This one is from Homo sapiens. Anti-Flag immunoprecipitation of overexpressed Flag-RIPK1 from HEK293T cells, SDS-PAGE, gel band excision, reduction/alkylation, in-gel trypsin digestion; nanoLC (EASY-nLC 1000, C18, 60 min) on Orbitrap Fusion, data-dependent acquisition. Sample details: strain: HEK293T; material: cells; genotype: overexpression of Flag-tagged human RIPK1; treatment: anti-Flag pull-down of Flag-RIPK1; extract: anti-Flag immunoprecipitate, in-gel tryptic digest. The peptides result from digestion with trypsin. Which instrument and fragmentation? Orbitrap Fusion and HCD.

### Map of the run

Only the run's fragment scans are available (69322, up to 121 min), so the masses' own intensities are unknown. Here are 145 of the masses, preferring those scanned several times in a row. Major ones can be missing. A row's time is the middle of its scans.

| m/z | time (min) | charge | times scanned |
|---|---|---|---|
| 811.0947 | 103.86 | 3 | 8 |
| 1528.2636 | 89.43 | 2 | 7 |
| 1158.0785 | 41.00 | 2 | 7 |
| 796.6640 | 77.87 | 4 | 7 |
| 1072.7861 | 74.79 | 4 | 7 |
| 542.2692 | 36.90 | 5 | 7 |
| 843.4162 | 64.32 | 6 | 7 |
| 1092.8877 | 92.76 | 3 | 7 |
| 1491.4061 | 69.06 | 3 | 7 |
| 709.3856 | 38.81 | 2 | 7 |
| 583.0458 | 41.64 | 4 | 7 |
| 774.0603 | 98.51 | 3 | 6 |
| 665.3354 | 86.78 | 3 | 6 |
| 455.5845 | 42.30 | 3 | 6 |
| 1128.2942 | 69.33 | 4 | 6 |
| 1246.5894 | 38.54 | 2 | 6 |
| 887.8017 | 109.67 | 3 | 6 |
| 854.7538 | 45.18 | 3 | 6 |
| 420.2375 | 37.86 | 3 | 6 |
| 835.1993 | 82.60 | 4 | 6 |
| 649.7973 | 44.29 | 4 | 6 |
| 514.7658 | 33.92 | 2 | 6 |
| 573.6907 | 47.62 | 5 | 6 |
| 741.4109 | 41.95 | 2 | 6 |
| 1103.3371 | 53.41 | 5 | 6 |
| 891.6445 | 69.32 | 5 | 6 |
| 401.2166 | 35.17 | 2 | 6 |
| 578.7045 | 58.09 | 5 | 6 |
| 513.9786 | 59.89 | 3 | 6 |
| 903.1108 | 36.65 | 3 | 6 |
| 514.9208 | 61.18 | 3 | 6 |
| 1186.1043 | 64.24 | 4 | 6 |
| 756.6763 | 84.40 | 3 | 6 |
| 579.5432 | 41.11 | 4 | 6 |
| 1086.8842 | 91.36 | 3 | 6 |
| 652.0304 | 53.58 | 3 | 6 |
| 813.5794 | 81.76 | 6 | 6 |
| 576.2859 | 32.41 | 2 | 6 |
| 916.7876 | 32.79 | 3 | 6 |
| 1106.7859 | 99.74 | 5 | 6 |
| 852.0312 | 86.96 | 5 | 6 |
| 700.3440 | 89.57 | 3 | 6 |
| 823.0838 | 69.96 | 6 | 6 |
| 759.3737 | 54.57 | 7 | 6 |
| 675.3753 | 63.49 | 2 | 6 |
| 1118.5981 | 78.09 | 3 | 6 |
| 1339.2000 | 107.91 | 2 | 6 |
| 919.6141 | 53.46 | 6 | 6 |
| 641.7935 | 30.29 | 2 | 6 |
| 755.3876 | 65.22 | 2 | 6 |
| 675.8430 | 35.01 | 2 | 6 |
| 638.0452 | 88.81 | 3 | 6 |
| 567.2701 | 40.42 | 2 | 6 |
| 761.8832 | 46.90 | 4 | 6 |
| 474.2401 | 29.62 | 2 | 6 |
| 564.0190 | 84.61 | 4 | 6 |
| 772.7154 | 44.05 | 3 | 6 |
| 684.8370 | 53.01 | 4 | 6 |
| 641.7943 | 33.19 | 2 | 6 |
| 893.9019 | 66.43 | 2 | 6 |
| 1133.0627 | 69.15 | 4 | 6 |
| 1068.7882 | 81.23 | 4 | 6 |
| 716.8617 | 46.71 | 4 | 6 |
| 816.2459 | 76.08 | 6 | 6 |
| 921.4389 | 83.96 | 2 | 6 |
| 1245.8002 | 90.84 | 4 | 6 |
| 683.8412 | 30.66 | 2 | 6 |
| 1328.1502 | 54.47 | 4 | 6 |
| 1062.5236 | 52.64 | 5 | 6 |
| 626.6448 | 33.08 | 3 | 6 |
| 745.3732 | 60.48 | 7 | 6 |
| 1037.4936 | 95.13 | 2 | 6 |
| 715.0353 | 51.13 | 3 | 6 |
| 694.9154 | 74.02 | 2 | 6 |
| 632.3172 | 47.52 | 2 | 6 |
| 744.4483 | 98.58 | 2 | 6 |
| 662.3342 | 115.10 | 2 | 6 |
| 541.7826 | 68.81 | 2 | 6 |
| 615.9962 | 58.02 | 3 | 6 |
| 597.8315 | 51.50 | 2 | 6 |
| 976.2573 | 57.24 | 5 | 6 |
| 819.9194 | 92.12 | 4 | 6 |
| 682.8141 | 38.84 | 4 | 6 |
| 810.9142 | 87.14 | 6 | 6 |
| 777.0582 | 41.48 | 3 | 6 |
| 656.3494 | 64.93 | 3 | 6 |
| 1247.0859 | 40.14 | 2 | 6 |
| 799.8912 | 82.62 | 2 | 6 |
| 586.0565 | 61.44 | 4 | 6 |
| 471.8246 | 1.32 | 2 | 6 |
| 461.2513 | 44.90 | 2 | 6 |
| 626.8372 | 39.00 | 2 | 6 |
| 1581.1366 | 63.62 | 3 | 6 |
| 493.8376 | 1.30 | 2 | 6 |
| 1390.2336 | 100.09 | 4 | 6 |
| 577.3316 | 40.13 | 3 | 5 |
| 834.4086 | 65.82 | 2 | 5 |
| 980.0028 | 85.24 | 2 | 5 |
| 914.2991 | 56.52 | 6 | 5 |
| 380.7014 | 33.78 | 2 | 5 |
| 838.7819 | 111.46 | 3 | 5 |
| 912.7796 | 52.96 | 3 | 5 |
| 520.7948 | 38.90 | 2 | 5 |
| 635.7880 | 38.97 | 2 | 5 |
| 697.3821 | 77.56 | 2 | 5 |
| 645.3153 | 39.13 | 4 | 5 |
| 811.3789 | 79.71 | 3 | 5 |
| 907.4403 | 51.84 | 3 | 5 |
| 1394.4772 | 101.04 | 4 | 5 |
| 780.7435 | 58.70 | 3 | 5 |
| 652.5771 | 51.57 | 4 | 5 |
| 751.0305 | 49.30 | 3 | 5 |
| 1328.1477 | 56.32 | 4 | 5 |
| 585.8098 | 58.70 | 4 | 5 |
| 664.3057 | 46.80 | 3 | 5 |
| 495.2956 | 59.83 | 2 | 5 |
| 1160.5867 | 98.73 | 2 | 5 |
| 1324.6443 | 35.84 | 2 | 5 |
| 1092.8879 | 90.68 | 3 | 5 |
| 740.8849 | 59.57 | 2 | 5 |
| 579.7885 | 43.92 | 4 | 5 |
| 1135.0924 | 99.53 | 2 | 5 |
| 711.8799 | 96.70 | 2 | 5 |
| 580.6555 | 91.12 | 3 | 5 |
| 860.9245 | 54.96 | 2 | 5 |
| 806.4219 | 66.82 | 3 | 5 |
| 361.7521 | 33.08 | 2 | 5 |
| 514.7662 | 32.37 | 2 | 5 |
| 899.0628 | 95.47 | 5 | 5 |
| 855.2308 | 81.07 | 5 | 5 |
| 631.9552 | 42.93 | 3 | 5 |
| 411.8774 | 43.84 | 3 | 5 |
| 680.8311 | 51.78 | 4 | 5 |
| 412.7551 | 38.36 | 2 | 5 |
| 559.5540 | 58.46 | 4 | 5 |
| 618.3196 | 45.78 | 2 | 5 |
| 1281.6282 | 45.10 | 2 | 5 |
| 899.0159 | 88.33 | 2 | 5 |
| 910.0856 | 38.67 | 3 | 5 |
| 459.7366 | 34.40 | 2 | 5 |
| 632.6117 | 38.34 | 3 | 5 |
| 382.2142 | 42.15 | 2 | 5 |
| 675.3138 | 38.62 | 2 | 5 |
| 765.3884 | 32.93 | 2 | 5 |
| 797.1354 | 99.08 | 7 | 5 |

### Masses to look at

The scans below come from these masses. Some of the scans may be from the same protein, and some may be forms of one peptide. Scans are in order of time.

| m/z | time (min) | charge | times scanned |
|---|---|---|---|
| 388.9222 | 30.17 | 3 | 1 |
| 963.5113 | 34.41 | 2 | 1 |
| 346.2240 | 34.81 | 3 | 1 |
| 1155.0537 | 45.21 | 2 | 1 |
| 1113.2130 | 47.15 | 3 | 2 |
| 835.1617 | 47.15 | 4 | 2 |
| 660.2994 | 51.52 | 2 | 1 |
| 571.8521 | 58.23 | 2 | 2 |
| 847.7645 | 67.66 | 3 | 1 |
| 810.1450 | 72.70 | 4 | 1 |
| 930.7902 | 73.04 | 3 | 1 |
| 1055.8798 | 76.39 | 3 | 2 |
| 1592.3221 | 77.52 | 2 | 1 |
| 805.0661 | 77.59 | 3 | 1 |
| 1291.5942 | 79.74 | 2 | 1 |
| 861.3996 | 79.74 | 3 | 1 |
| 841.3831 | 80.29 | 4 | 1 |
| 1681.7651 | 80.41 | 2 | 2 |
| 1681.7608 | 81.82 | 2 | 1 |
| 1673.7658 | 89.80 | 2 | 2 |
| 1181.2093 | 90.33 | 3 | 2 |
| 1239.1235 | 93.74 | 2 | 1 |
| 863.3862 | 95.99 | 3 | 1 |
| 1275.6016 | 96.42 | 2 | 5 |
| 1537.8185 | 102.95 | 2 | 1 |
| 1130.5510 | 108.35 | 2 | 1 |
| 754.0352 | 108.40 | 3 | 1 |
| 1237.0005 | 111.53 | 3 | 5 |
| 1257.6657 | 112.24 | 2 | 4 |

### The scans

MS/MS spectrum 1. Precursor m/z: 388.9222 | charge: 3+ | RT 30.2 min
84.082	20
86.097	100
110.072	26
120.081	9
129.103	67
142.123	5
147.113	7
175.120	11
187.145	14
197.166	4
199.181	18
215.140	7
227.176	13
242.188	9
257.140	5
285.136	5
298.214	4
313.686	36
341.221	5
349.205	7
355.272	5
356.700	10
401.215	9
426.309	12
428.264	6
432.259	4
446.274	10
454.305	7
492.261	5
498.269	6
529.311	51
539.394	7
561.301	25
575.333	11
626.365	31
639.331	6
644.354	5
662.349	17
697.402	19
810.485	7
Candidate: IKIIAPPERK - confident
Source protein: Actin, cytoplasmic 2 (ACTG1, P63261) (or a close relative)
Peak identities: 84.082 (imm(K-NH3)); 86.097 (imm(L/I)); 129.103 (y1-H2O); 147.113 (y1); 199.181 (internal II-CO); 227.176 (internal II); 242.188 (b2); 298.214 (internal IIA); 313.686 (y5^2); 349.205 (y6^2); 355.272 (b3); 426.309 (internal KIIA); 432.259 (y3); 529.311 (y4); 539.394 (b5); 626.365 (y5); 697.402 (y6); 810.485 (y7)

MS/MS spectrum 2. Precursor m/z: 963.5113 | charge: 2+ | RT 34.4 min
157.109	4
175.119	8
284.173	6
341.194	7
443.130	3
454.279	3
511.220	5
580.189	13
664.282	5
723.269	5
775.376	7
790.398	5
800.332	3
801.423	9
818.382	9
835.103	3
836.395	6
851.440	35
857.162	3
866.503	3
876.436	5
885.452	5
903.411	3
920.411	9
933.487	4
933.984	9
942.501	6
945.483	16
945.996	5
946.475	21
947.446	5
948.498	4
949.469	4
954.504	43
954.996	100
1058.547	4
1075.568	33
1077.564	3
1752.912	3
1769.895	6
Candidate: RPLHSAQAVDVASASNFR - possible
Source protein: Aminopeptidase B (RNPEP, Q9H4A4), if the peptide is right
Peak identities: 157.109 (y1-H2O); 175.119 (y1); 851.440 (y8); 885.452 (y17^2); 954.504 (precursor-H2O^2); 954.996 (precursor-NH3^2); 1058.547 (b10-NH3); 1075.568 (b10); 1769.895 (y17)

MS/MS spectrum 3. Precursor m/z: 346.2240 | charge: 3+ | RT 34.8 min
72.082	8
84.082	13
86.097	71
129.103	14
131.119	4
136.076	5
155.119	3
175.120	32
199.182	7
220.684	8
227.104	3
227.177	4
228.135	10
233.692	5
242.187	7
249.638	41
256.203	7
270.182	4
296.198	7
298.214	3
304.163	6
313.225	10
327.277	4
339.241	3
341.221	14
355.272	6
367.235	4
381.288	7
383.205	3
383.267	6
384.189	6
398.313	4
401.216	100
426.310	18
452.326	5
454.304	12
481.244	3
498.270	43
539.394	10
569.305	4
Compared with scan 1, this peptide measures about 128.09 Da lighter. Recurring here: scan 1's b2, b3 and b5. Shifted by that mass, divided by the ion's charge: that scan's y3 to 304.163 (y2 here), y4 to 401.216 (y3 here), y5 to 498.270 (y4 here), y5^2 to 249.638 (y4^2 here), y6 to 569.305 (y5 here).
Candidate: IKIIAPPER - confident
Source protein: Actin, cytoplasmic 2 (ACTG1, P63261) (or a close relative)
Peak identities: 84.082 (imm(K-NH3)); 86.097 (imm(L/I)); 175.120 (y1); 199.182 (internal II-CO); 227.104 (internal PE); 227.177 (internal II); 228.135 (y6^3); 242.187 (b2); 249.638 (y4^2); 298.214 (internal IIA); 304.163 (y2); 327.277 (a3); 355.272 (b3); 383.205 (y3-H2O); 384.189 (y3-NH3); 401.216 (y3); 426.310 (internal KIIA); 481.244 (y4-NH3); 498.270 (y4); 539.394 (b5); 569.305 (y5)

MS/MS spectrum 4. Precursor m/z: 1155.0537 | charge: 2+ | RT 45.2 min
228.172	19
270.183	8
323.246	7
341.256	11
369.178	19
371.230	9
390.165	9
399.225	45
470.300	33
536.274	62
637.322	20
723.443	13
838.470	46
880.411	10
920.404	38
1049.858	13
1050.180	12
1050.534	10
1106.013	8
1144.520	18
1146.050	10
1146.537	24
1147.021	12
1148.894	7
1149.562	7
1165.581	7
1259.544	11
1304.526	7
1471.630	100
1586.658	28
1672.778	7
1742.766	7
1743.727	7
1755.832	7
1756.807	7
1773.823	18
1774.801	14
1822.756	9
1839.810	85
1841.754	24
Candidate: VKIEPGVDPDDTYNETPYEK - confident
Source protein: Aminopeptidase B (RNPEP, Q9H4A4)
Peak identities: 228.172 (b2); 323.246 (b3-H2O); 341.256 (b3); 369.178 (internal PGVD); 371.230 (internal KIE); 390.165 (internal PYE); 470.300 (b4); 536.274 (y4); 637.322 (y5); 723.443 (b7); 838.470 (b8); 880.411 (y7); 920.404 (y16^2); 1144.520 (y9); 1146.050 (precursor-H2O^2); 1146.537 (precursor-NH3^2); 1165.581 (b11); 1259.544 (y10); 1471.630 (y12); 1586.658 (y13); 1672.778 (b15); 1756.807 (b16-NH3); 1773.823 (b16); 1839.810 (y16)

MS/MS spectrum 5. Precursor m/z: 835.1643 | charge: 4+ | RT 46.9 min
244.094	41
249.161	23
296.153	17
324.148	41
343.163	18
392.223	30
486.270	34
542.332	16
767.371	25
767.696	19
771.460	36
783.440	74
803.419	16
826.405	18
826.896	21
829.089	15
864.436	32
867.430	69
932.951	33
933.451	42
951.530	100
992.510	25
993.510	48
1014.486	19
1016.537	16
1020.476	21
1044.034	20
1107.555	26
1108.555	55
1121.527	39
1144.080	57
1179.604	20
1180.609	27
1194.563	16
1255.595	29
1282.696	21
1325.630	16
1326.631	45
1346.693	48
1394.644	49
Candidate: SRPEAVSHPLNTVTEDMYTNGSPAPGSPAQVK - probable
Source protein: 55 kDa erythrocyte membrane protein (MPP1, Q00013)
Peak identities: 392.223 (y8^2); 542.332 (y5); 783.440 (y8); 864.436 (b8); 867.430 (b16^2); 932.951 (b17^2); 933.451 (b17^2 13C); 951.530 (y10); 1014.486 (b18^2); 1326.631 (b25^2)

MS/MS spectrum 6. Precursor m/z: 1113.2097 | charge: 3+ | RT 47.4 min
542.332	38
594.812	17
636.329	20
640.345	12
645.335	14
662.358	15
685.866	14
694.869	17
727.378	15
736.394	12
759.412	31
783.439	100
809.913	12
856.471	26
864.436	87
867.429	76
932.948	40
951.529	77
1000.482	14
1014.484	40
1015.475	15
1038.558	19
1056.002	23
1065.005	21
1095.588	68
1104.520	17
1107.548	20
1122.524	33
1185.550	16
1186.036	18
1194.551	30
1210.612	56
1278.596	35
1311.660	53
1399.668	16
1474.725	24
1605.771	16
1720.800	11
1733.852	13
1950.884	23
Same neutral mass as scan 5, at another charge. Recurring here: scan 5's b8, b16^2, b17^2, b18^2, y5, y8 and y10.
Candidate: SRPEAVSHPLNTVTEDMYTNGSPAPGSPAQVK - confident
Source protein: 55 kDa erythrocyte membrane protein (MPP1, Q00013)
Peak identities: 542.332 (y5); 594.812 (b11^2); 636.329 (b12-H2O^2); 640.345 (b6); 645.335 (b12^2); 685.866 (b13-H2O^2); 694.869 (b13^2); 727.378 (b7); 736.394 (b14-H2O^2); 783.439 (y8); 809.913 (b15^2); 864.436 (b8); 867.429 (b16^2); 932.948 (b17^2); 951.529 (y10); 1014.484 (b18^2); 1038.558 (y11); 1056.002 (b19-H2O^2); 1065.005 (b19^2); 1095.588 (y12); 1107.548 (precursor-NH3^3); 1185.550 (b22-NH3^2); 1733.852 (b16)

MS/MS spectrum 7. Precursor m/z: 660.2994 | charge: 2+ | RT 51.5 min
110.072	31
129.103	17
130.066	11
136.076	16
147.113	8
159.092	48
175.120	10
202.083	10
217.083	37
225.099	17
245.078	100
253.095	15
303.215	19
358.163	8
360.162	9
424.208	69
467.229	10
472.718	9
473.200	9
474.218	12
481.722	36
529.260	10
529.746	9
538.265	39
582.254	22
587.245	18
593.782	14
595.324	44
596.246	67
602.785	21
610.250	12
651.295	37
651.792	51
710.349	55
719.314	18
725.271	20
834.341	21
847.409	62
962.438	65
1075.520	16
Candidate: NSLESYAFNM[+15.9949]K - possible
Source protein: Heat shock cognate 71 kDa protein (HSPA8, P11142), if the peptide is right
Peak identities: 129.103 (y1-H2O); 136.076 (imm(Y)); 147.113 (y1); 202.083 (b2); 651.295 (precursor-H2O^2); 651.792 (precursor-NH3^2)

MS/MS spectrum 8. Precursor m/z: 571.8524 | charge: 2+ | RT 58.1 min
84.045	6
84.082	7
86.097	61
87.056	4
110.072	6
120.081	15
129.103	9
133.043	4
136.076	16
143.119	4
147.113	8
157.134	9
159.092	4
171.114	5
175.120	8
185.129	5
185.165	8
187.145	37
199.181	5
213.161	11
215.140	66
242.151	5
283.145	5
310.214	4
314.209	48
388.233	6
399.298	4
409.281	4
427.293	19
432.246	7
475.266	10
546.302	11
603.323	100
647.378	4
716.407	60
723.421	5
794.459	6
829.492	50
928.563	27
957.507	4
Candidate: TLVLIGASGVGR - confident
Source protein: 55 kDa erythrocyte membrane protein (MPP1, Q00013)
Peak identities: 86.097 (imm(L/I)); 143.119 (internal IG-CO); 171.114 (internal IG); 175.120 (y1); 185.165 (internal LV-CO); 187.145 (a2); 213.161 (internal LV); 215.140 (b2); 242.151 (internal IGA); 314.209 (b3); 388.233 (y4); 399.298 (a4); 409.281 (b4-H2O); 427.293 (b4); 475.266 (y5); 546.302 (y6); 603.323 (y7); 716.407 (y8); 829.492 (y9); 928.563 (y10)

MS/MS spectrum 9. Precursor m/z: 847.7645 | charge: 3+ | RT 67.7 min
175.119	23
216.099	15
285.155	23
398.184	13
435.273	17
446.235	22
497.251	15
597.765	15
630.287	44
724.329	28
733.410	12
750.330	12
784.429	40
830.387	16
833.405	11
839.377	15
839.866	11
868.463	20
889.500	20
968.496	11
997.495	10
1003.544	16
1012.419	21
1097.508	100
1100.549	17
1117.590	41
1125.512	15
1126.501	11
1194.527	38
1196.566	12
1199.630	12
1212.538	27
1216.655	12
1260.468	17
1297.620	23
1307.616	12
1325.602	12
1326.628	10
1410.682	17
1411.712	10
Candidate: SQYAHYFDLSLVNNGVDETLKK - probable
Source protein: 55 kDa erythrocyte membrane protein (MPP1, Q00013)
Peak identities: 216.099 (b2); 597.765 (b10-H2O^2); 733.410 (y6); 750.330 (b6); 889.500 (y8); 1003.544 (y9); 1012.419 (b8); 1100.549 (y10-NH3); 1117.590 (y10); 1125.512 (b9); 1194.527 (b10-H2O); 1199.630 (y11-NH3); 1212.538 (b10); 1216.655 (y11); 1307.616 (b11-H2O)
Probable second peptide in the scan: NAVITVPAYFNDSQR (2+, m/z 847.93): 175.119 (y1); 285.155 (b3); 1097.508 (y9); 1196.566 (y10); 1297.620 (y11)

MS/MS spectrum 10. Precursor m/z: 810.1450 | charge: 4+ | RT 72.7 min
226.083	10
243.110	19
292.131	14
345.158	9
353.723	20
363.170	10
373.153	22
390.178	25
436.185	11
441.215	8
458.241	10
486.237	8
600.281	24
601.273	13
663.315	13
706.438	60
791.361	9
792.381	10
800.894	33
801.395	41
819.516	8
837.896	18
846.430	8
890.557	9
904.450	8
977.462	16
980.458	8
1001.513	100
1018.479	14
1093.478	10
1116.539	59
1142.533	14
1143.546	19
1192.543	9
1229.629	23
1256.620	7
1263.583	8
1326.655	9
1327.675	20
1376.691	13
Candidate: TTGIVM[+15.9949]DSGDGVTHTVPIYEGYALPHAILR + a calcium ion in place of two protons (+37.947 Da) (site open) - unlikely
Source protein: Actin, cytoplasmic 2 (ACTG1, P63261) (or a close relative), if the peptide is right
Peak identities: 353.723 (y6^2); 706.438 (y6); 819.516 (y7); 890.557 (y8)

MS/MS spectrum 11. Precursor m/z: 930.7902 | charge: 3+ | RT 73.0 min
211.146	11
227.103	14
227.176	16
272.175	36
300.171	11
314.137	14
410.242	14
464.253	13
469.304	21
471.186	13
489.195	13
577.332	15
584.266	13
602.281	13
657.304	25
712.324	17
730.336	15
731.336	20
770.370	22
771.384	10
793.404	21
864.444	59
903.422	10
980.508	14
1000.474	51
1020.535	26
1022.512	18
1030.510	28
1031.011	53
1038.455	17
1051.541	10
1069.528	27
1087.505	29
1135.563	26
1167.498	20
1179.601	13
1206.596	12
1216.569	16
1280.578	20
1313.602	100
Candidate: SGTQDIQPGPLFNNNADGVATDITSTR via the M+1 peak - likely
Source protein: Zinc finger CCCH-type antiviral protein 1 (ZC3HAV1, Q7Z2W4), if the peptide is right
Peak identities: 471.186 (b5-H2O); 489.195 (b5); 577.332 (y5); 584.266 (b6-H2O); 602.281 (b6); 712.324 (b7-H2O); 730.336 (b7); 731.336 (b7 13C); 793.404 (y7); 864.444 (y8); 1020.535 (y10); 1030.510 (y20^2); 1031.011 (y20^2 13C); 1135.563 (y11); 1206.596 (y12)

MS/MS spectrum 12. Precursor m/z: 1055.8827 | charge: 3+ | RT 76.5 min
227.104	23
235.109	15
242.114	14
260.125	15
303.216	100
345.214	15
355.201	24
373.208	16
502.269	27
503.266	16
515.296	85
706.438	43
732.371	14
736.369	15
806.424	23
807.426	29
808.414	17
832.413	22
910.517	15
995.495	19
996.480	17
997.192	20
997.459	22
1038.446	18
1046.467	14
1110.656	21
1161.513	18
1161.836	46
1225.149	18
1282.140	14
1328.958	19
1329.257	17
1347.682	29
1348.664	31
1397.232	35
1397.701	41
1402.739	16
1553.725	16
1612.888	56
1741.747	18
Candidate: TTGIVMD[-18.0106]SGDGVTHTVPIYEGYALPHAILR - unlikely or TTGIVMDSGD[-18.0106]GVTHTVPIYEGYALPHAILR - unlikely or TTGIVMDS[-18.0106]GDGVTHTVPIYEGYALPHAILR - unlikely or TTGIVMDSGDGVT[-18.0106]HTVPIYEGYALPHAILR - unlikely
The fragments leave the site open.
Source protein: Actin, cytoplasmic 2 (ACTG1, P63261) (or a close relative), if the peptide is right
Peak identities under the best match: 242.114 (b3-H2O); 260.125 (b3); 345.214 (y6-NH3^2); 355.201 (b4-H2O); 373.208 (b4); 706.438 (y6); 1110.656 (y10); 1225.149 (y23-NH3^2); 1282.140 (y24^2); 1347.682 (y25^2); 1397.232 (y26^2); 1402.739 (y12); 1553.725 (b16); 1612.888 (y14)

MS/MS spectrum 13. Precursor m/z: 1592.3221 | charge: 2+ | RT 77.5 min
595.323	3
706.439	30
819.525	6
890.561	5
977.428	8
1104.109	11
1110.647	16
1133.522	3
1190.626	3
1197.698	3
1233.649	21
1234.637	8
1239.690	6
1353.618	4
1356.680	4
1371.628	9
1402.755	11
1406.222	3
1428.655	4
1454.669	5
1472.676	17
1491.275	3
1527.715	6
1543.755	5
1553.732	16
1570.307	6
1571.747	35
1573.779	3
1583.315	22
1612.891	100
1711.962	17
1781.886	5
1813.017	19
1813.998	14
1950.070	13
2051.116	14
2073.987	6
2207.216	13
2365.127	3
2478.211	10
Candidate: TTGIVMDSGDGVTHTVPIYEGYALPHAILR - confident
Source protein: Actin, cytoplasmic 2 (ACTG1, P63261) (or a close relative)
Peak identities: 706.439 (y6); 819.525 (y7); 890.561 (y8); 977.428 (b10); 1104.109 (y20^2); 1110.647 (y10); 1133.522 (b12); 1233.649 (y23^2); 1239.690 (y11); 1353.618 (b14-H2O); 1356.680 (y25^2); 1371.628 (b14); 1402.755 (y12); 1406.222 (y26^2); 1454.669 (b15-H2O); 1472.676 (b15); 1491.275 (y28^2); 1543.755 (a16); 1553.732 (b16-H2O); 1571.747 (b16); 1583.315 (precursor-H2O^2); 1612.891 (y14); 1711.962 (y15); 1781.886 (b18); 1813.017 (y16); 1950.070 (y17); 2051.116 (y18); 2073.987 (b20); 2207.216 (y20); 2365.127 (b23); 2478.211 (b24)

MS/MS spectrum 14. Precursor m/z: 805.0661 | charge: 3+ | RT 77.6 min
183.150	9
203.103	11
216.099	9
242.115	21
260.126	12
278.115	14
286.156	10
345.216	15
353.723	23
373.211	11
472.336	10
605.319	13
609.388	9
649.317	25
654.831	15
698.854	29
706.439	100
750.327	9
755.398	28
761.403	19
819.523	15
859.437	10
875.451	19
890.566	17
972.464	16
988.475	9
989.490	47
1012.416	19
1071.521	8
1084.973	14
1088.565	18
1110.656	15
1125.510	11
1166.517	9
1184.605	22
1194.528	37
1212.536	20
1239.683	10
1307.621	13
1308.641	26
Against scan 9, this peptide measures about 128.10 Da lighter. Shared peaks include that scan's b2, b6, b8, b9 and b10. Shifted by that mass: scan 9's y6 to 605.319 (y5 here), y8 to 761.403 (y7 here), y9 to 875.451 (y8 here), y10 to 989.490 (y9 here), y11 to 1088.565 (y10 here).
Candidate: SQYAHYFDLSLVNNGVDETLK - confident
Source protein: 55 kDa erythrocyte membrane protein (MPP1, Q00013)
Peak identities: 216.099 (b2); 605.319 (y5); 750.327 (b6); 761.403 (y7); 875.451 (y8); 972.464 (y9-NH3); 989.490 (y9); 1012.416 (b8); 1071.521 (y10-NH3); 1088.565 (y10); 1125.510 (b9); 1184.605 (y11-NH3); 1194.528 (b10-H2O); 1212.536 (b10); 1307.621 (b11-H2O)

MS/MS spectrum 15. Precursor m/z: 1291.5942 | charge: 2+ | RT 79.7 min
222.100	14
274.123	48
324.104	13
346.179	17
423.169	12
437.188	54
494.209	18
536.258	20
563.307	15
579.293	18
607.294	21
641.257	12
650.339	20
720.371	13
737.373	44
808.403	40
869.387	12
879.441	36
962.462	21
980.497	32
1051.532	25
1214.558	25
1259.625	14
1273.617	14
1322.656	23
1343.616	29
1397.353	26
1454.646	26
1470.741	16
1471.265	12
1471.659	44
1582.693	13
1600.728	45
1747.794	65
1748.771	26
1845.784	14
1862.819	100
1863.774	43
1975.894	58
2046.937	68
Candidate: LC[+57.0215]YVALDFEQEM[+31.9898]ATAASSSSLEK - probable
Source protein: Actin, cytoplasmic 2 (ACTG1, P63261) (or a close relative)
Peak identities: 274.123 (b2); 324.104 (internal C[+57.0215]Y); 423.169 (internal C[+57.0215]YV); 437.188 (b3); 494.209 (internal C[+57.0215]YVA); 536.258 (b4); 563.307 (y5); 607.294 (b5); 650.339 (y6); 720.371 (b6); 737.373 (y7); 808.403 (y8); 879.441 (y9); 962.462 (y10-H2O); 980.497 (y10); 1051.532 (y11); 1214.558 (y12); 1343.616 (y13); 1454.646 (y14-NH3); 1471.659 (y14); 1582.693 (y15-H2O); 1600.728 (y15); 1747.794 (y16); 1845.784 (b16); 1862.819 (y17); 1975.894 (y18); 2046.937 (y19)

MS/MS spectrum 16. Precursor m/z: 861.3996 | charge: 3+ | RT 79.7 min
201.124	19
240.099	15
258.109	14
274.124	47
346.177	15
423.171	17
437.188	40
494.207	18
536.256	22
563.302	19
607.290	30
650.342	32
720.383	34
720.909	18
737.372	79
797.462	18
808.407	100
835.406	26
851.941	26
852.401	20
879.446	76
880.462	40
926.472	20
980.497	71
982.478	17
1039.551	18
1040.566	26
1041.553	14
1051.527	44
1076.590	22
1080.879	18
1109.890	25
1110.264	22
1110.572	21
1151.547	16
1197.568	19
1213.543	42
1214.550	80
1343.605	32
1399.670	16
Same neutral mass as scan 15, at another charge and at about the same time. Recurring here: scan 15's y6, y7, y8, y9, y10, y11, y12 and y13.
Candidate: LC[+57.0215]YVALDFEQEM[+31.9898]ATAASSSSLEK - probable
Source protein: Actin, cytoplasmic 2 (ACTG1, P63261) (or a close relative)
Peak identities: 201.124 (internal SL); 240.099 (internal EQ-H2O); 258.109 (internal EQ); 274.124 (b2); 423.171 (internal C[+57.0215]YV); 437.188 (b3); 494.207 (internal C[+57.0215]YVA); 536.256 (b4); 563.302 (y5); 607.290 (b5); 650.342 (y6); 720.383 (b6); 737.372 (y7); 808.407 (y8); 835.406 (b7); 879.446 (y9); 980.497 (y10); 982.478 (b8); 1051.527 (y11); 1214.550 (y12); 1343.605 (y13)

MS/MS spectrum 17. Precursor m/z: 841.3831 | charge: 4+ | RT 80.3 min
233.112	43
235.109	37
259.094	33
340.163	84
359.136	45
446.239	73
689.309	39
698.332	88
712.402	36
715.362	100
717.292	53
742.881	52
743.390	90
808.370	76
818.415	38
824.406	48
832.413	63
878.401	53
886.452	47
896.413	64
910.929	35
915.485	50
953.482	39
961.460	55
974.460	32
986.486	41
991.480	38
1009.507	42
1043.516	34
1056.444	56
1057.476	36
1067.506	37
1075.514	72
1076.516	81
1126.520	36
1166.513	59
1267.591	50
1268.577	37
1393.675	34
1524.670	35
Candidate: LYQSAGGMPGGM[+15.9949]PGGFPGGGAPPSGGASSGPTIEEVD - possible
Source protein: Heat shock cognate 71 kDa protein (HSPA8, P11142), if the peptide is right
Peak identities: 233.112 (y2); 808.370 (b8); 1166.513 (b12); 1524.670 (b16)

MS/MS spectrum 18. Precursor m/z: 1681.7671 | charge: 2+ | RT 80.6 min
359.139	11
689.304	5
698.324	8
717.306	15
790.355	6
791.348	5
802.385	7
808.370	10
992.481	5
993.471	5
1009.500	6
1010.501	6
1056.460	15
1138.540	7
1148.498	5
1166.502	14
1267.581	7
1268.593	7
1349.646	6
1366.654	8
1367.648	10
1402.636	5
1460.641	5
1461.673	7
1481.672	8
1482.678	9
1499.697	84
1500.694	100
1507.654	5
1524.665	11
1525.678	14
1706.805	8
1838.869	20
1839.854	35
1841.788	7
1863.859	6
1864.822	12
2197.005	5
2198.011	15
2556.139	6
Candidate: LYQSAGGMPGGM[+15.9949]PGGFPGGGAPPSGGASSGPTIEEVD - possible
Source protein: Heat shock cognate 71 kDa protein (HSPA8, P11142), if the peptide is right
Peak identities: 359.139 (internal PGGM[+15.9949]); 790.355 (b8-H2O); 791.348 (b8-NH3); 802.385 (y7); 808.370 (b8); 1148.498 (b12-H2O); 1166.502 (b12); 1402.636 (y15); 1481.672 (y16-H2O); 1482.678 (y16-H2O 13C); 1499.697 (y16); 1500.694 (y16 13C); 1507.654 (b16-NH3); 1524.665 (b16); 1525.678 (b16 13C); 2197.005 (y25)

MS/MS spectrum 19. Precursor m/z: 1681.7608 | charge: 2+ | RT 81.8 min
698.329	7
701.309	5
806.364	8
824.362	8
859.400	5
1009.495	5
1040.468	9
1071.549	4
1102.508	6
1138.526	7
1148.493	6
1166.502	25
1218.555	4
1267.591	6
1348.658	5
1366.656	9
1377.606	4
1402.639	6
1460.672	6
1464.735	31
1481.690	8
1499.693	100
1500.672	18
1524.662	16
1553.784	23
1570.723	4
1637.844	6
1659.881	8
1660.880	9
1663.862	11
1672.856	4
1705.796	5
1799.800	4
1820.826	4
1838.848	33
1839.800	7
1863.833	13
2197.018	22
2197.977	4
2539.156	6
Candidate: LYQSAGGM[+15.9949]PGGMPGGFPGGGAPPSGGASSGPTIEEVD - probable
Source protein: Heat shock cognate 71 kDa protein (HSPA8, P11142)
Peak identities: 824.362 (b8); 859.400 (y8); 1102.508 (b12-CH4SO); 1148.493 (b12-H2O); 1166.502 (b12); 1218.555 (y13); 1377.606 (b15); 1402.639 (y15); 1460.672 (b16-CH4SO); 1481.690 (y16-H2O); 1499.693 (y16); 1524.662 (b16); 1570.723 (y17); 1820.826 (y21-H2O); 1838.848 (y21); 1863.833 (b21); 2197.018 (y25); 2539.156 (y29)

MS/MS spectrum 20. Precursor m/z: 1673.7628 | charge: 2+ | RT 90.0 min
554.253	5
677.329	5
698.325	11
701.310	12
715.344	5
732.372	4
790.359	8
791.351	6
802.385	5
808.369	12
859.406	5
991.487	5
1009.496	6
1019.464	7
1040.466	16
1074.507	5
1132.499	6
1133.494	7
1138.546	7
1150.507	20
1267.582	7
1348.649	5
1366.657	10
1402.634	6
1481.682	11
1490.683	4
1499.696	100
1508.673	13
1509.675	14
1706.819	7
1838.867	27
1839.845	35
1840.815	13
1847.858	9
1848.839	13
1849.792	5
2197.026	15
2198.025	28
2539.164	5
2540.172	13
Compared with scan 19, this peptide measures about 16.00 Da lighter. Recurring here: scan 19's y8, y15, y16, y21, y25 and y29. Moved by the same mass: scan 19's b8 to 808.369, b12 to 1150.507, b16 to 1508.673.
Candidate: LYQSAGGMPGGMPGGFPGGGAPPSGGASSGPTIEEVD - probable
Source protein: Heat shock cognate 71 kDa protein (HSPA8, P11142)
Peak identities: 677.329 (b7); 790.359 (b8-H2O); 791.351 (b8-NH3); 802.385 (y7); 808.369 (b8); 859.406 (y8); 1019.464 (b11); 1132.499 (b12-H2O); 1133.494 (b12-NH3); 1150.507 (b12); 1402.634 (y15); 1481.682 (y16-H2O); 1490.683 (b16-H2O); 1499.696 (y16); 1508.673 (b16); 1509.675 (b16 13C); 1838.867 (y21); 2197.026 (y25); 2198.025 (y25 13C); 2539.164 (y29); 2540.172 (y29 13C)

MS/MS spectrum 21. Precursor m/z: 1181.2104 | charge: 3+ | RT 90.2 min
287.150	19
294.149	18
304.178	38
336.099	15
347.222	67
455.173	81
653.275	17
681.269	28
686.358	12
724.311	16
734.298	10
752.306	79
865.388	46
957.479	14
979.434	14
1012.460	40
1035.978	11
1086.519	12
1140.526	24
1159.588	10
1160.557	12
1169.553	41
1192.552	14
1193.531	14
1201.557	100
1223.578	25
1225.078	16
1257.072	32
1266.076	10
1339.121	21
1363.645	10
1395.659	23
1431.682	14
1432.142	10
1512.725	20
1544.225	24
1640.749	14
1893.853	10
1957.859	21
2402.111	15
Candidate: FRC[+47.9847]PEALFQPSFLGMESC[+57.0215]GIHETTFNSIM[+15.9949]K - possible
Source protein: Actin, cytoplasmic 2 (ACTG1, P63261) (or a close relative), if the peptide is right
Peak identities: 287.150 (b2-NH3); 294.149 (y2); 304.178 (b2); 455.173 (b3); 653.275 (a5); 681.269 (b5); 686.358 (internal PEALFQ); 724.311 (a6); 734.298 (b6-H2O); 752.306 (b6); 865.388 (b7); 957.479 (y8); 979.434 (y17^2); 1012.460 (b8); 1035.978 (y18^2); 1086.519 (y9); 1140.526 (b9); 1159.588 (y10-CH4SO); 1169.553 (y21-CH4SO^2); 1192.552 (y21-H2O^2); 1201.557 (y21^2); 1223.578 (y10); 1257.072 (y22-NH3^2); 1339.121 (y23^2); 1395.659 (y24^2); 1544.225 (y27^2); 1640.749 (y14); 1893.853 (y17-CH4SO); 1957.859 (y17); 2402.111 (y21)

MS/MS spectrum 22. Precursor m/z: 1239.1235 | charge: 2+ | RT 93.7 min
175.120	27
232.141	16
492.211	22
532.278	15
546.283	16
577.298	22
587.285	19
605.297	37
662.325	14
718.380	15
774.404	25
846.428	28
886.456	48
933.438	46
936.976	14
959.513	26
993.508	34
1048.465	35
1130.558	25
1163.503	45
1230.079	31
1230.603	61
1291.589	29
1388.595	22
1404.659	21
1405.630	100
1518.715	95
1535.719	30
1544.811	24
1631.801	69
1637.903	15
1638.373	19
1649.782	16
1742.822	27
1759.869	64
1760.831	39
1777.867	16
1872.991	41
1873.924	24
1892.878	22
Candidate: FATGDIIQIINKDDSNWWQGR - confident
Source protein: 55 kDa erythrocyte membrane protein (MPP1, Q00013)
Peak identities: 175.120 (y1); 232.141 (y2); 492.211 (b5); 546.283 (y4); 577.298 (a6); 587.285 (b6-H2O); 605.297 (b6); 718.380 (b7); 933.438 (y7); 936.976 (y15^2); 1048.465 (y8); 1163.503 (y9); 1230.603 (precursor-NH3^2); 1291.589 (y10); 1388.595 (y11-NH3); 1405.630 (y11); 1518.715 (y12); 1544.811 (b14); 1742.822 (y14-NH3); 1759.869 (y14)

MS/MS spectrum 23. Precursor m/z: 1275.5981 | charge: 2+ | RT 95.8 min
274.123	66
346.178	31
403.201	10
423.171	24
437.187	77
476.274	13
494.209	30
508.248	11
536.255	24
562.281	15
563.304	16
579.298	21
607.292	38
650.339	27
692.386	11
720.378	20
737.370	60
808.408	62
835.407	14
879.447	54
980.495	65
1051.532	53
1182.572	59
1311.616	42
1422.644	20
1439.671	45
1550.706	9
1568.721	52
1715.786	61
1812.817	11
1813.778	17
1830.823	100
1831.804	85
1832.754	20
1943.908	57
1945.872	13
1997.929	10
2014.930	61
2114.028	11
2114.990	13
Relative to scan 15, this peptide measures about 31.99 Da lighter. Recurring here: scan 15's b6, y5, y6, y7, y8, y9, y10 and y11. Moved by the same mass: that scan's y12 to 1182.572, y13 to 1311.616, y14 to 1439.671, y15 to 1568.721, y16 to 1715.786.
Candidate: LC[+57.0215]YVALDFEQEMATAASSSSLEK - confident
Source protein: Actin, cytoplasmic 2 (ACTG1, P63261) (or a close relative)
Peak identities: 274.123 (b2); 423.171 (internal C[+57.0215]YV); 437.187 (b3); 476.274 (y4); 494.209 (internal C[+57.0215]YVA); 536.255 (b4); 563.304 (y5); 579.298 (a5); 607.292 (b5); 650.339 (y6); 692.386 (a6); 720.378 (b6); 737.370 (y7); 808.408 (y8); 835.407 (b7); 879.447 (y9); 980.495 (y10); 1051.532 (y11); 1182.572 (y12); 1311.616 (y13); 1422.644 (y14-NH3); 1439.671 (y14); 1550.706 (y15-H2O); 1568.721 (y15); 1715.786 (y16); 1812.817 (y17-H2O); 1830.823 (y17); 1943.908 (y18); 2014.930 (y19)

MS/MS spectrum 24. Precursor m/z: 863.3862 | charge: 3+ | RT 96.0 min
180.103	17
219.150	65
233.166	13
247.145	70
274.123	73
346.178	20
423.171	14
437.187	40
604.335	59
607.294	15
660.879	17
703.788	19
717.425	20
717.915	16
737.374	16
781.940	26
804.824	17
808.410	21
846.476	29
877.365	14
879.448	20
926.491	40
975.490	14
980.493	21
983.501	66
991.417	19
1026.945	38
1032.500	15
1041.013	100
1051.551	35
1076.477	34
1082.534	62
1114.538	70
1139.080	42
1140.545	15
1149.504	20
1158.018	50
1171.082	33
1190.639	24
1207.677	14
Candidate: LC[+57.0215]YVALDFEQEMATAASSSSLEK + a potassium ion in place of a proton (+37.956 Da) (site open) - possible
Source protein: Actin, cytoplasmic 2 (ACTG1, P63261) (or a close relative), if the peptide is right
Peak identities: 274.123 (b2); 423.171 (internal C[+57.0215]YV); 437.187 (b3); 607.294 (b5); 737.374 (y7); 808.410 (y8); 877.365 (y16^2); 879.448 (y9); 980.493 (y10); 991.417 (y18^2); 1026.945 (y19^2); 1076.477 (y20^2); 1149.504 (y21-NH3^2); 1158.018 (y21^2)

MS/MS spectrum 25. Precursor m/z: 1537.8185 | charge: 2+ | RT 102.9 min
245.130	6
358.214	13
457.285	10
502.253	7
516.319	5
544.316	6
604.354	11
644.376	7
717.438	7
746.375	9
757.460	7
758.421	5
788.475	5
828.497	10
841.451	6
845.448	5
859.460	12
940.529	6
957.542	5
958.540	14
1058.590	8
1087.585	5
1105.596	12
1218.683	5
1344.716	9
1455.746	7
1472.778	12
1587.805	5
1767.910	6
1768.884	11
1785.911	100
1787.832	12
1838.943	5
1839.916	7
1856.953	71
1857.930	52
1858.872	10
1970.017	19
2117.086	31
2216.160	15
Candidate: TAELSPFIVFIAPTDQGTQTEALQQLQK - confident
Source protein: 55 kDa erythrocyte membrane protein (MPP1, Q00013)
Peak identities: 245.130 (internal PF); 358.214 (internal PFI); 457.285 (internal PFIV); 502.253 (b5); 516.319 (y4); 604.354 (internal PFIVF); 644.376 (y5); 717.438 (internal PFIVFI); 746.375 (b7); 757.460 (y6); 828.497 (y7); 841.451 (b8-H2O); 859.460 (b8); 957.542 (y8); 1058.590 (y9); 1087.585 (b10-H2O); 1105.596 (b10); 1218.683 (b11); 1344.716 (y12); 1455.746 (y13-NH3); 1472.778 (y13); 1587.805 (y14); 1767.910 (y16-H2O); 1768.884 (y16-NH3); 1785.911 (y16); 1838.943 (y17-H2O); 1839.916 (y17-NH3); 1856.953 (y17); 1970.017 (y18); 2117.086 (y19); 2216.160 (y20)

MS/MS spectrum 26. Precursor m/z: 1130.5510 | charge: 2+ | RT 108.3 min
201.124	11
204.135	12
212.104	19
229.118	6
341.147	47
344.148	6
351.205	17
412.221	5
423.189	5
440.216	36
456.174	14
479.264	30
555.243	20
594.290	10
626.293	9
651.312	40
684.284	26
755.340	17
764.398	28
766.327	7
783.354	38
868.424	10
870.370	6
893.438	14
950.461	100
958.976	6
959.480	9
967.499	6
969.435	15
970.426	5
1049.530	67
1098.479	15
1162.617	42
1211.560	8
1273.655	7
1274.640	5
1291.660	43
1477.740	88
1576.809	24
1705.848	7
Candidate: DLDPNEVWEIVGELGDGAFGK - confident
Source protein: Serine/threonine-protein kinase 10 (STK10, O94804)
Peak identities: 201.124 (a2); 204.135 (y2); 212.104 (internal PN); 229.118 (b2); 341.147 (internal PNE); 344.148 (b3); 351.205 (y3); 423.189 (b4-H2O); 440.216 (internal LDPN); 456.174 (internal DPNE); 479.264 (y5); 555.243 (b5); 594.290 (y6); 626.293 (internal PNEVW); 651.312 (y7); 684.284 (b6); 755.340 (internal PNEVWE); 764.398 (y8); 766.327 (b7-NH3); 783.354 (b7); 893.438 (y9); 950.461 (y10); 958.976 (y18^2); 959.480 (y18^2 13C); 969.435 (b8); 1049.530 (y11); 1098.479 (b9); 1162.617 (y12); 1211.560 (b10); 1273.655 (y13-H2O); 1274.640 (y13-NH3); 1291.660 (y13); 1477.740 (y14); 1576.809 (y15); 1705.848 (y16)

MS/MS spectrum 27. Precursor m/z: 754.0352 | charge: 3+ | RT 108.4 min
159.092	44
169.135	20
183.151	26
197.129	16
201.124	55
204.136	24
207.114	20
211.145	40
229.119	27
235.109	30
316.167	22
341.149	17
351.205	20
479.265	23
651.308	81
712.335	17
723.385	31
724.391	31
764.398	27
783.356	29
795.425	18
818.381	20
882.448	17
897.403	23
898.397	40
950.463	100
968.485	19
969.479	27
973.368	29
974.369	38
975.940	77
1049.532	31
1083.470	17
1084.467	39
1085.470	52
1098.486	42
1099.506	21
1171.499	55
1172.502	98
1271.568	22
Same neutral mass as scan 26, at another charge and at about the same time. The peaks in common include scan 26's b9, y2, y3, y5, y7, y8, y10 and y11.
Candidate: DLDPNEVWEIVGELGDGAFGK - confident
Source protein: Serine/threonine-protein kinase 10 (STK10, O94804)
Peak identities: 159.092 (imm(W)); 201.124 (a2); 204.136 (y2); 229.119 (b2); 341.149 (internal PNE); 351.205 (y3); 479.265 (y5); 651.308 (y7); 764.398 (y8); 783.356 (b7); 950.463 (y10); 1049.532 (y11); 1098.486 (b9)

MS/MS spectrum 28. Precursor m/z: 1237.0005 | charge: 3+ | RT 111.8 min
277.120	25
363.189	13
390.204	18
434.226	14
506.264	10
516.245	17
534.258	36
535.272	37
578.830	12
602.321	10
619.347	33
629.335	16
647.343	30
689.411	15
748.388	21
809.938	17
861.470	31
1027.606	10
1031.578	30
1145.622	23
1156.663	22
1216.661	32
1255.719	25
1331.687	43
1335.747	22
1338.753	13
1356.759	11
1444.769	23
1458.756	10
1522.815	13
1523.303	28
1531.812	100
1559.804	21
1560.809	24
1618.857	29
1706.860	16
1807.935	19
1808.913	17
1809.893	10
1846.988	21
Candidate: unknown

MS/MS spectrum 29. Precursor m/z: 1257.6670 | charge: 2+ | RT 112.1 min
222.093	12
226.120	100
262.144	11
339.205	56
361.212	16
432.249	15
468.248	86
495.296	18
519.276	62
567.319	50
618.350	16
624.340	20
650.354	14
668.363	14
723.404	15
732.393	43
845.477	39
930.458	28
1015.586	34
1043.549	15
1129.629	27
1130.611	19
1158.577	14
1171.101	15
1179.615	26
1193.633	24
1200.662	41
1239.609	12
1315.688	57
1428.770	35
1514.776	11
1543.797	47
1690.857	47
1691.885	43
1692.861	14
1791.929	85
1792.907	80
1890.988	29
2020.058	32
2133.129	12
Candidate: GVPQIEVTFDIDANGILNVSAVDK - confident
Source protein: Heat shock cognate 71 kDa protein (HSPA8, P11142)
Peak identities: 226.120 (internal PQ); 262.144 (y2); 339.205 (internal PQI); 361.212 (y3); 432.249 (y4); 468.248 (internal PQIE); 495.296 (b5); 519.276 (y5); 567.319 (internal PQIEV); 618.350 (y6); 624.340 (b6); 668.363 (internal PQIEVT); 723.404 (b7); 732.393 (y7); 845.477 (y8); 1015.586 (y10); 1129.629 (y11); 1171.101 (y22-NH3^2); 1179.615 (y22^2); 1200.662 (y12); 1315.688 (y13); 1428.770 (y14); 1543.797 (y15); 1690.857 (y16); 1791.929 (y17); 1890.988 (y18); 2020.058 (y19); 2133.129 (y20)

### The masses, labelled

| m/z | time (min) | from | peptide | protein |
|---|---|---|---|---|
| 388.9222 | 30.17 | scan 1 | IKIIAPPERK | ACTG1 (or a close relative) |
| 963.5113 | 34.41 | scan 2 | RPLHSAQAVDVASASNFR (uncertain) | RNPEP, if the peptide is right |
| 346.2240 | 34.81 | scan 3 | IKIIAPPER | ACTG1 (or a close relative) |
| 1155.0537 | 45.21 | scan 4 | VKIEPGVDPDDTYNETPYEK | RNPEP |
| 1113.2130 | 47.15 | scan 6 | SRPEAVSHPLNTVTEDMYTNGSPAPGSPAQVK | MPP1 |
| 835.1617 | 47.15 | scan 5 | SRPEAVSHPLNTVTEDMYTNGSPAPGSPAQVK | MPP1 |
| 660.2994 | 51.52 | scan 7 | NSLESYAFNM[+15.9949]K (uncertain) | HSPA8, if the peptide is right |
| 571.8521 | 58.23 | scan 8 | TLVLIGASGVGR | MPP1 |
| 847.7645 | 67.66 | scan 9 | SQYAHYFDLSLVNNGVDETLKK | MPP1 |
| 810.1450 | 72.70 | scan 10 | TTGIVM[+15.9949]DSGDGVTHTVPIYEGYALPHAILR + a calcium ion in place of two protons (+37.947 Da) (site open) (only a guess) | ACTG1 (or a close relative), if the peptide is right |
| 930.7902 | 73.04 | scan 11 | SGTQDIQPGPLFNNNADGVATDITSTR via the M+1 peak (uncertain) | ZC3HAV1, if the peptide is right |
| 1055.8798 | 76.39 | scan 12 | TTGIVMD[-18.0106]SGDGVTHTVPIYEGYALPHAILR (only a guess) | ACTG1 (or a close relative), if the peptide is right |
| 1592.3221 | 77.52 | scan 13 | TTGIVMDSGDGVTHTVPIYEGYALPHAILR | ACTG1 (or a close relative) |
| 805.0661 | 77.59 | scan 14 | SQYAHYFDLSLVNNGVDETLK | MPP1 |
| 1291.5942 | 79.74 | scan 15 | LC[+57.0215]YVALDFEQEM[+31.9898]ATAASSSSLEK | ACTG1 (or a close relative) |
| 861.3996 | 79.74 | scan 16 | LC[+57.0215]YVALDFEQEM[+31.9898]ATAASSSSLEK | ACTG1 (or a close relative) |
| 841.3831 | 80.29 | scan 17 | LYQSAGGMPGGM[+15.9949]PGGFPGGGAPPSGGASSGPTIEEVD (uncertain) | HSPA8, if the peptide is right |
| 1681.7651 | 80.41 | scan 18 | LYQSAGGMPGGM[+15.9949]PGGFPGGGAPPSGGASSGPTIEEVD (uncertain) | HSPA8, if the peptide is right |
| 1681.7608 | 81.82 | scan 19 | LYQSAGGM[+15.9949]PGGMPGGFPGGGAPPSGGASSGPTIEEVD | HSPA8 |
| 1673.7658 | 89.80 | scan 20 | LYQSAGGMPGGMPGGFPGGGAPPSGGASSGPTIEEVD | HSPA8 |
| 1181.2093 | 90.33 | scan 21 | FRC[+47.9847]PEALFQPSFLGMESC[+57.0215]GIHETTFNSIM[+15.9949]K (only a guess) | ACTG1 (or a close relative), if the peptide is right |
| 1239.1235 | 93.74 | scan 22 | FATGDIIQIINKDDSNWWQGR | MPP1 |
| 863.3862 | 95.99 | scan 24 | LC[+57.0215]YVALDFEQEMATAASSSSLEK, carrying a potassium ion in place of a proton (+37.956 Da) at an undetermined site (only a guess) | ACTG1 (or a close relative), if the peptide is right |
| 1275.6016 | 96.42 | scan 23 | LC[+57.0215]YVALDFEQEMATAASSSSLEK | ACTG1 (or a close relative) |
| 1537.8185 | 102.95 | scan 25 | TAELSPFIVFIAPTDQGTQTEALQQLQK | MPP1 |
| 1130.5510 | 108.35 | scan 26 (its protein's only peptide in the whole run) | DLDPNEVWEIVGELGDGAFGK | STK10 (rests on one peptide) |
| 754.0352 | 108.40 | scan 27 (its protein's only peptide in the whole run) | DLDPNEVWEIVGELGDGAFGK | STK10 (rests on one peptide) |
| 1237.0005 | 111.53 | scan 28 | unassigned | - |
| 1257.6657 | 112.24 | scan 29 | GVPQIEVTFDIDANGILNVSAVDK | HSPA8 |

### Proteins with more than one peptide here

- Scans 1, 3, 13, 15, 16 and 23: 4 peptides of Actin, cytoplasmic 2 (ACTG1, P63261). These scans cover residues 148-177, 216-238 and 327-336 of its 375 residues. Each could also come from a close relative. Scans 10, 12, 21 and 24 may belong here too.
- Scans 5, 6, 8, 9, 14, 22 and 25: 6 peptides of 55 kDa erythrocyte membrane protein (MPP1, Q00013). These scans cover residues 31-62, 186-206, 284-295, 390-417 and 424-445 of its 466 residues.
- Scans 19, 20 and 29: 2 peptides of Heat shock cognate 71 kDa protein (HSPA8, P11142). These scans cover residues 470-493 and 610-646 of its 646 residues. Scans 7, 17 and 18 may belong here too.